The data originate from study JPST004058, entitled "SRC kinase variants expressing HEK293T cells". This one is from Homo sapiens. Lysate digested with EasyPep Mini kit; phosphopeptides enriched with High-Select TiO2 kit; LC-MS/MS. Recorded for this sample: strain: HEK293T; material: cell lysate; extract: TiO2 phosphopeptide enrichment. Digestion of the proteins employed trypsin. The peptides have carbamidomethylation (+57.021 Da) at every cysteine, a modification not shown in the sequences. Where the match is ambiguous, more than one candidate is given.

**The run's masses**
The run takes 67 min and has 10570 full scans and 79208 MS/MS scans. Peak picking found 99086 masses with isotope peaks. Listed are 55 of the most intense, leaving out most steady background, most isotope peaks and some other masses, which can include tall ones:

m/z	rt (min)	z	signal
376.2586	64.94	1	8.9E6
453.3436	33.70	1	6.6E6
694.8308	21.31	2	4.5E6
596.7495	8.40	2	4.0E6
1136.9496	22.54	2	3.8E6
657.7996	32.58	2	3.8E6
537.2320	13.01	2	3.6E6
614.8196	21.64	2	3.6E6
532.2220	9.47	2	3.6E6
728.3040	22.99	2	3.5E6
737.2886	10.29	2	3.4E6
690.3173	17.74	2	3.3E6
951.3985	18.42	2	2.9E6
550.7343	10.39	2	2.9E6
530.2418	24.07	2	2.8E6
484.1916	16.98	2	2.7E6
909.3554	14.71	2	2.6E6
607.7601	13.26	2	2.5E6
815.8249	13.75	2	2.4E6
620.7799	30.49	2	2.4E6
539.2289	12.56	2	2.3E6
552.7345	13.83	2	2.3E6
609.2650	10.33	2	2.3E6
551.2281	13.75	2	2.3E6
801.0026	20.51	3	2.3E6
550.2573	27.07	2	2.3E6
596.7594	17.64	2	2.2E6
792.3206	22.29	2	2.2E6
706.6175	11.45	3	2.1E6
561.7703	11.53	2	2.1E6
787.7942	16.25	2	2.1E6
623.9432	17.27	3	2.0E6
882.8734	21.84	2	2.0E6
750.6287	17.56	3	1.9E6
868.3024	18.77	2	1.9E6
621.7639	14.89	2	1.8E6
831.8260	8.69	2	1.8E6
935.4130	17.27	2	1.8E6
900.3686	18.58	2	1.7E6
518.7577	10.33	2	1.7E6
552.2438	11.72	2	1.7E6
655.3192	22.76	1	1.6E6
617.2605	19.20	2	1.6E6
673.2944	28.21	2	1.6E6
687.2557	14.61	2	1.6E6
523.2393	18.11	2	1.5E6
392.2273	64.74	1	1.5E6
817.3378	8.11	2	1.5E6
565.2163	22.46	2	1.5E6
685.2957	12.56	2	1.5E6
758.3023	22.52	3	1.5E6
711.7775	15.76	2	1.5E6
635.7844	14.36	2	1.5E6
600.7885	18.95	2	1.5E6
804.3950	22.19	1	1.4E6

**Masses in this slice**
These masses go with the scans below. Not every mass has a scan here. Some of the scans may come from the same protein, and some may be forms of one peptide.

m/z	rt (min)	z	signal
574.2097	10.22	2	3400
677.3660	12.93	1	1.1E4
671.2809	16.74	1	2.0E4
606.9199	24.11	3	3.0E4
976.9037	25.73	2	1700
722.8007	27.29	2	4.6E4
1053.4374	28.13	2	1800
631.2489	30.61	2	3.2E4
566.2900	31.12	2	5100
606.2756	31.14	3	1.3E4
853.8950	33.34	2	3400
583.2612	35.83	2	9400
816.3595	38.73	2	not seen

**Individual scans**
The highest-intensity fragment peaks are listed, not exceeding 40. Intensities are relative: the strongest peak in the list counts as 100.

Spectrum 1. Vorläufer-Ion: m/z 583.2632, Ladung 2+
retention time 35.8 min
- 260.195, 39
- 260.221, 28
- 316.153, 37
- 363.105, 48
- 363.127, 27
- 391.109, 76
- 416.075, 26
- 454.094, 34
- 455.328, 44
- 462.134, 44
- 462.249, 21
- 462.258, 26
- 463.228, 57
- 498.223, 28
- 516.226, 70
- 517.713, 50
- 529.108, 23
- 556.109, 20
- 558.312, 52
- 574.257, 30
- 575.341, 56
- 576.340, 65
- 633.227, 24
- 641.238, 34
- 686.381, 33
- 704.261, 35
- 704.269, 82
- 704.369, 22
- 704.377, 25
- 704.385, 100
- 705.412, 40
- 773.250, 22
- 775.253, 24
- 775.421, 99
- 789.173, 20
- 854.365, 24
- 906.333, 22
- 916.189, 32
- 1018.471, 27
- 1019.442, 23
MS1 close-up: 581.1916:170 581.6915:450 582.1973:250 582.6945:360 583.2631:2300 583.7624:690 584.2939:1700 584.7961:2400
Matched peaks: {"260.20": "y2", "462.26": "y4", "575.34": "y5", "704.39": "y6", "775.42": "y7", "391.11": "b2", "704.27": "b5", "906.33": "b7", "558.31": "y5-NH3", "686.38": "y6-H2O", "363.11": "a2", "574.26": "parent-H2O 2+", "316.15": "internal LSD"}
Match: FY[Phospho]AELSDLK (confidence 0.99)

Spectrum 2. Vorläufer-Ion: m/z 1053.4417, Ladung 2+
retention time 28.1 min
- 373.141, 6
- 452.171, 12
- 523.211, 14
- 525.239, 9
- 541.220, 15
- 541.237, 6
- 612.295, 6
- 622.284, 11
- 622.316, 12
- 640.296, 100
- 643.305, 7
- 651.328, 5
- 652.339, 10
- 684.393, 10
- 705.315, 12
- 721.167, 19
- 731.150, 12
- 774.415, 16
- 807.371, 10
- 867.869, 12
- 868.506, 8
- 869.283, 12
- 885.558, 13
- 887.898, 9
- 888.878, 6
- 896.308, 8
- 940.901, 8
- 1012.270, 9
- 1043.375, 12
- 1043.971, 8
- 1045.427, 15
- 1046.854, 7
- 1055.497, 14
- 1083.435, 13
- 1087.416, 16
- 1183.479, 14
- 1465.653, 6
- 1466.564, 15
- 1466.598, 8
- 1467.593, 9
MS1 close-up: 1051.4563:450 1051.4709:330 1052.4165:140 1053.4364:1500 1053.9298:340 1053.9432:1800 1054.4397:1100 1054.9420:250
Matched peaks: {"1183.48": "y10", "1466.60": "y13", "373.14": "b3", "541.22": "b5", "640.30": "b6", "452.17": "b4-H2O", "523.21": "b5-H2O", "622.28": "b6-H2O", "1467.59": "y13 isotope"}
Match: EDQPAVPGETQGDSY[Phospho]FTGK (confidence 0.30); else EDQPAVPGETQGDS[Phospho]YFTGK (confidence 0.15); else EDQPAVPGETQGDSYFT[Phospho]GK (confidence 0.05)
Same sequence; the site is what is uncertain.

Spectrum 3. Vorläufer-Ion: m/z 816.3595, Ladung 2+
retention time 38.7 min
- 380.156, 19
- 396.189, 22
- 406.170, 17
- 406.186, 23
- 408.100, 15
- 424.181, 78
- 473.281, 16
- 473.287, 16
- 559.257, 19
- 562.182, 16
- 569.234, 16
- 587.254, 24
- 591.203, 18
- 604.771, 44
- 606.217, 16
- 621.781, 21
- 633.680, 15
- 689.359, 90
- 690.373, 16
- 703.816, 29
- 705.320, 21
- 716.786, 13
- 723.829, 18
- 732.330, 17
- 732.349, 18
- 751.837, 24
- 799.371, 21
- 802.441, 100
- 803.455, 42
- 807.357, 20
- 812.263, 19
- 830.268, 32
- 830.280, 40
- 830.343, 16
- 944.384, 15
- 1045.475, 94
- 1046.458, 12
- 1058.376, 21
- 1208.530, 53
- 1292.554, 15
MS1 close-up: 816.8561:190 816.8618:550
Matched peaks: {"473.28": "y4", "689.36": "y6", "802.44": "y7", "1045.48": "y8", "1208.53": "y9", "604.77": "y9 2+", "703.82": "y11 2+", "732.33": "y12 2+", "424.18": "b5", "587.25": "b6", "830.28": "b7", "1058.38": "b9", "1292.55": "y10-NH3", "723.83": "y12-NH3 2+", "751.84": "y13-H2O 2+", "406.17": "b5-H2O", "569.23": "b6-H2O", "812.26": "b7-H2O", "396.19": "a5", "807.36": "parent-H2O 2+"}
Match: [Gln->pyro-Glu]-QGGPTYY[Phospho]IDTNALR (confidence 0.99)

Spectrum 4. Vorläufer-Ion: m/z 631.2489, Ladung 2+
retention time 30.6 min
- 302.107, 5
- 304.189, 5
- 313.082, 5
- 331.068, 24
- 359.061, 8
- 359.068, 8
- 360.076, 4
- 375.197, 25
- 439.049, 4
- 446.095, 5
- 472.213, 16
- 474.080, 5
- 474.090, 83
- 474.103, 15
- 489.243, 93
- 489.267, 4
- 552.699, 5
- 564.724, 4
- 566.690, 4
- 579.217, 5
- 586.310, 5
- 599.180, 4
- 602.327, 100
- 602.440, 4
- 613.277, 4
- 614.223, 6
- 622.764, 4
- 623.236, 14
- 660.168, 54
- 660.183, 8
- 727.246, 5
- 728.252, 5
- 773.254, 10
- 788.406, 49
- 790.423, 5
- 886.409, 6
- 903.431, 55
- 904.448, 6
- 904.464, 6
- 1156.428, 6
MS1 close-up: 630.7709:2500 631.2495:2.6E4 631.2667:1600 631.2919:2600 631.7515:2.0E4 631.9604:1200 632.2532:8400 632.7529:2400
Matched peaks: {"375.20": "y3", "489.24": "y4", "602.33": "y5", "788.41": "y6", "903.43": "y7", "359.06": "b2", "474.09": "b3", "660.17": "b4", "773.25": "b5", "472.21": "y4-NH3", "886.41": "y7-NH3", "564.72": "y8-H2O 2+", "331.07": "a2", "446.10": "a3"}
Match: DY[Phospho]DWINAER (confidence 0.99)

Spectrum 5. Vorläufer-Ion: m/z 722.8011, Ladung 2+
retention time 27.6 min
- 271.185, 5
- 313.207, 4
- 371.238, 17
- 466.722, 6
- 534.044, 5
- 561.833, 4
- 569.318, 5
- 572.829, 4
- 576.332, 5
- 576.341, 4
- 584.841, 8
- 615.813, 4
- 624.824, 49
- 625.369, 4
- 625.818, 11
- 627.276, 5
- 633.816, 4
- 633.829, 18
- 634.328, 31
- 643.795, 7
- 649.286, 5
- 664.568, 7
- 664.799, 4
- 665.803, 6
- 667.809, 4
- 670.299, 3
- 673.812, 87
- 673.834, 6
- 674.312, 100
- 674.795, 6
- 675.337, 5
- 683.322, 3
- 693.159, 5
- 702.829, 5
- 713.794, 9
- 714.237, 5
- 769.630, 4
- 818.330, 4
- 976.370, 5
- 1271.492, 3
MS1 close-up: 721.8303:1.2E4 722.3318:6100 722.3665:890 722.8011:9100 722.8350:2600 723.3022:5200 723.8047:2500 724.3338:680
Matched peaks: {"371.24": "y3", "818.33": "y6", "313.21": "b2", "627.28": "b4", "976.37": "b7-H3PO4", "673.81": "parent-H3PO4 2+", "713.79": "parent-H2O 2+", "674.31": "parent-H3PO4 2+ isotope"}
Match: RRS[Phospho]FS[Phospho]IS[Phospho]PVR (confidence 0.30)

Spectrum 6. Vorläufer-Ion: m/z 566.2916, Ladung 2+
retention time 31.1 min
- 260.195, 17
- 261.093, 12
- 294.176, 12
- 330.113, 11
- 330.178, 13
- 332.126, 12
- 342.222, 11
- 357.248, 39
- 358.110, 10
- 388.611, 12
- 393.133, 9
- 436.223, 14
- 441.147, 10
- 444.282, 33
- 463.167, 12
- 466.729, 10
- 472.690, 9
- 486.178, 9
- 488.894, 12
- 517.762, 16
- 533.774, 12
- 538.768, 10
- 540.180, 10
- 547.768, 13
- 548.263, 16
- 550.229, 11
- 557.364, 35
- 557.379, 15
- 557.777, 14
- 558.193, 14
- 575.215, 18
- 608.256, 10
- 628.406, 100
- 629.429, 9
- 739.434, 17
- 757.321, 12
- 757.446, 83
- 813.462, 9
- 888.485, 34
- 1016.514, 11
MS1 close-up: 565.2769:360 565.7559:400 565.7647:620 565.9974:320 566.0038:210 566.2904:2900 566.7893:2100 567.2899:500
Matched peaks: {"260.20": "y2", "357.25": "y3", "444.28": "y4", "557.36": "y5", "628.41": "y6", "757.45": "y7", "888.49": "y8", "575.22": "b5", "739.43": "y7-H2O", "358.11": "b3-NH3", "558.19": "b5-NH3", "757.32": "b7-H2O", "557.78": "parent-NH3 2+", "261.09": "internal ME", "332.13": "internal MEA"}
Match: ENMEAISPLK (confidence 0.99)

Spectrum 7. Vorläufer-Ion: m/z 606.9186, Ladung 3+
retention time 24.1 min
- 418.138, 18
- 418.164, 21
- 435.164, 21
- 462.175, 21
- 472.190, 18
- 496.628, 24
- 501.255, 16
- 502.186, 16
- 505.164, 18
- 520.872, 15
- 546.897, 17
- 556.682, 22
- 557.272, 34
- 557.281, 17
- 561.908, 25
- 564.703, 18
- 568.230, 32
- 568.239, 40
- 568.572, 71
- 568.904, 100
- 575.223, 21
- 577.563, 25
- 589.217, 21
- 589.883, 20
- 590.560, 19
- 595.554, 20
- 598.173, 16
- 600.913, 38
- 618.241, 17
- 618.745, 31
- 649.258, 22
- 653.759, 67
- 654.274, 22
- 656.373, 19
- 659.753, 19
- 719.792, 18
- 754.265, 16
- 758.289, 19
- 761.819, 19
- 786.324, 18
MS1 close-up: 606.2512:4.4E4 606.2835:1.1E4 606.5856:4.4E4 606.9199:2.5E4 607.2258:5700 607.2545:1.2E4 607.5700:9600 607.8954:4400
Matched peaks: {"600.91": "parent-NH3 3+"}
Match: CAACQRKQQS[Phospho]EDEK at M+1 (confidence 0.25)

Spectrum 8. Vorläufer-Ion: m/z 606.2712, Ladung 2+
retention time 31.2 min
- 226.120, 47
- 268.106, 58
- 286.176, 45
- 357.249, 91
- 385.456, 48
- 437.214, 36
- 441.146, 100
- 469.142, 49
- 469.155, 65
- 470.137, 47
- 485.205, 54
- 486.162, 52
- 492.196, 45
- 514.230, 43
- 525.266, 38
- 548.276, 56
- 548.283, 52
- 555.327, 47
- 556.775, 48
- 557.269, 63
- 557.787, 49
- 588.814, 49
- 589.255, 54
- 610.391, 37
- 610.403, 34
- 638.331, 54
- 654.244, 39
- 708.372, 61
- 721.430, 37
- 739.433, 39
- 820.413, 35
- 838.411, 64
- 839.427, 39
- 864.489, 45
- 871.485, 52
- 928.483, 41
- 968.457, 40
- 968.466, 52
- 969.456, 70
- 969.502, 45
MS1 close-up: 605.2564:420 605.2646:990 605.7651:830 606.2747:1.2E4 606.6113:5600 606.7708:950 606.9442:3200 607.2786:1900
Against scan 6, this peptide measures about 79.96 Da heavier. Shared peaks include scan 6's y3. Shifted by that mass: that scan's y6 to 708.37, y8 to 968.46.
Matched peaks: {"357.25": "y3", "708.37": "y6", "968.46": "y8", "610.39": "y6-H3PO4", "739.43": "y7-H3PO4", "486.16": "b4-H2O"}
Match: ENMEAIS[Phospho]PLK (confidence 0.75)

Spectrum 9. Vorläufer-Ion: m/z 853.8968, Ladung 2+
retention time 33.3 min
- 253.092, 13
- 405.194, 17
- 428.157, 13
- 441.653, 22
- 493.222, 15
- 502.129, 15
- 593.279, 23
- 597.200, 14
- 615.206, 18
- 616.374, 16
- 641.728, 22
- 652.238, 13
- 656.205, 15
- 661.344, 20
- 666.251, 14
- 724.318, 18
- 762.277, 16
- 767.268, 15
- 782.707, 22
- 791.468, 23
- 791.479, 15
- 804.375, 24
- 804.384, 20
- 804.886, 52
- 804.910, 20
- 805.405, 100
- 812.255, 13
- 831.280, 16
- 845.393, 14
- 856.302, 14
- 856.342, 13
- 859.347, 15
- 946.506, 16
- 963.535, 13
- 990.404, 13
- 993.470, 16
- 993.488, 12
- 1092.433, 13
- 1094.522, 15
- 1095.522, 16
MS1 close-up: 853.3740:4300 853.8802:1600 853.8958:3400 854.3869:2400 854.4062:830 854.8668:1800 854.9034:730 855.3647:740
Matched peaks: {"616.37": "y5", "762.28": "b6", "859.35": "b7", "804.91": "parent-H3PO4 2+", "845.39": "parent-NH3 2+"}
Match: RPS[Phospho]PDEPMTNLELK (confidence 0.60)

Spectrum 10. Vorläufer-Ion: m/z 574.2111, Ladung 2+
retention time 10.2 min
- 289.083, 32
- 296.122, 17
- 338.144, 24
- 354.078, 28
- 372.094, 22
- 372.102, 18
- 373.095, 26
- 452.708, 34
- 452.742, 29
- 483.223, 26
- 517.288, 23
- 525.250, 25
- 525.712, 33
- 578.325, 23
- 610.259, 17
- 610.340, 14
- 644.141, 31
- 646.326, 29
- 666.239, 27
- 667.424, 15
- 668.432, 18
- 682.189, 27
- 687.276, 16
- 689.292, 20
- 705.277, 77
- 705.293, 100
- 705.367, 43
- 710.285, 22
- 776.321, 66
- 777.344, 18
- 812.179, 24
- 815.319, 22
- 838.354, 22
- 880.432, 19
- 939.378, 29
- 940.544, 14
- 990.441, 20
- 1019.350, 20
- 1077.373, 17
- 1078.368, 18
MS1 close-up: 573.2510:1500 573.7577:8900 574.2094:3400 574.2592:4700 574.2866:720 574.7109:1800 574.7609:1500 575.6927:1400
Matched peaks: {"705.29": "y6", "776.32": "y7", "1019.35": "y8", "372.09": "b3", "687.28": "y6-H2O", "354.08": "b3-H2O"}
Match: AGY[Phospho]AGEDCPK (confidence 0.90)

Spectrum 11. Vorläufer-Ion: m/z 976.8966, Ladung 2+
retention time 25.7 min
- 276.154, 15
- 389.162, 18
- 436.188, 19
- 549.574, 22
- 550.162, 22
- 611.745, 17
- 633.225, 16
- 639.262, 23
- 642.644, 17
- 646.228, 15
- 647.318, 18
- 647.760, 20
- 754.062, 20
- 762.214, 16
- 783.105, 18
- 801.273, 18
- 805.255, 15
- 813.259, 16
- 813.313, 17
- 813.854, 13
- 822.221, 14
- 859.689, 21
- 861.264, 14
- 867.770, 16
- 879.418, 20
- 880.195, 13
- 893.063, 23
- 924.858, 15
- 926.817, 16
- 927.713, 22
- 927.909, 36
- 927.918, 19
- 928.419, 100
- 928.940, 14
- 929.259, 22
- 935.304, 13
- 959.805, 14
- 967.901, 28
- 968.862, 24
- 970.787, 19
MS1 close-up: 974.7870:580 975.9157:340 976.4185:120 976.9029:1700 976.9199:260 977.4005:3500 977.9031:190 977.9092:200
Matched peaks: {"276.15": "y2", "436.19": "y3", "813.31": "y6", "389.16": "b4", "633.23": "b6", "927.92": "parent-H3PO4 2+", "967.90": "parent-H2O 2+"}
Match: ATSEEDVS[Phospho]IKS[Phospho]PICEK (confidence 0.85)

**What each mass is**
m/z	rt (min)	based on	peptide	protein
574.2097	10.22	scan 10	AGY[Phospho]AGEDCPK	ACTL6A (or a close relative)
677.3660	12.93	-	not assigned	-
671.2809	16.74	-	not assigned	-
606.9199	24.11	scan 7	CAACQRKQQS[Phospho]EDEK at M+1 (only a guess)	-
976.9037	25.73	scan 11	ATSEEDVS[Phospho]IKS[Phospho]PICEK	RIF1
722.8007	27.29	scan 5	RRS[Phospho]FS[Phospho]IS[Phospho]PVR (only a guess)	SON, if the peptide is right
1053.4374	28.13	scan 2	EDQPAVPGETQGDSY[Phospho]FTGK (only a guess)	WDR3, if the peptide is right
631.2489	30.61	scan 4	DY[Phospho]DWINAER	SMC2
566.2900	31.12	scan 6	ENMEAISPLK	ACTL6A
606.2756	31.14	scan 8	ENMEAIS[Phospho]PLK (uncertain)	ACTL6A, if the peptide is right
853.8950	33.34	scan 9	RPS[Phospho]PDEPMTNLELK (uncertain)	CHORDC1, if the peptide is right
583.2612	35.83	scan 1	FY[Phospho]AELSDLK	EHBP1
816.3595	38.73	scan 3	[Gln->pyro-Glu]-QGGPTYY[Phospho]IDTNALR	ACTL6A

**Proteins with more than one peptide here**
- Scans 3, 6 and 10: 3 peptides of Actin-like protein 6A (ACTL6A, O96019). These scans cover residues 25-34, 63-76 and 80-89 of its 429 residues. 1 of the peptides could also come from a close relative. Scan 8 may belong here too.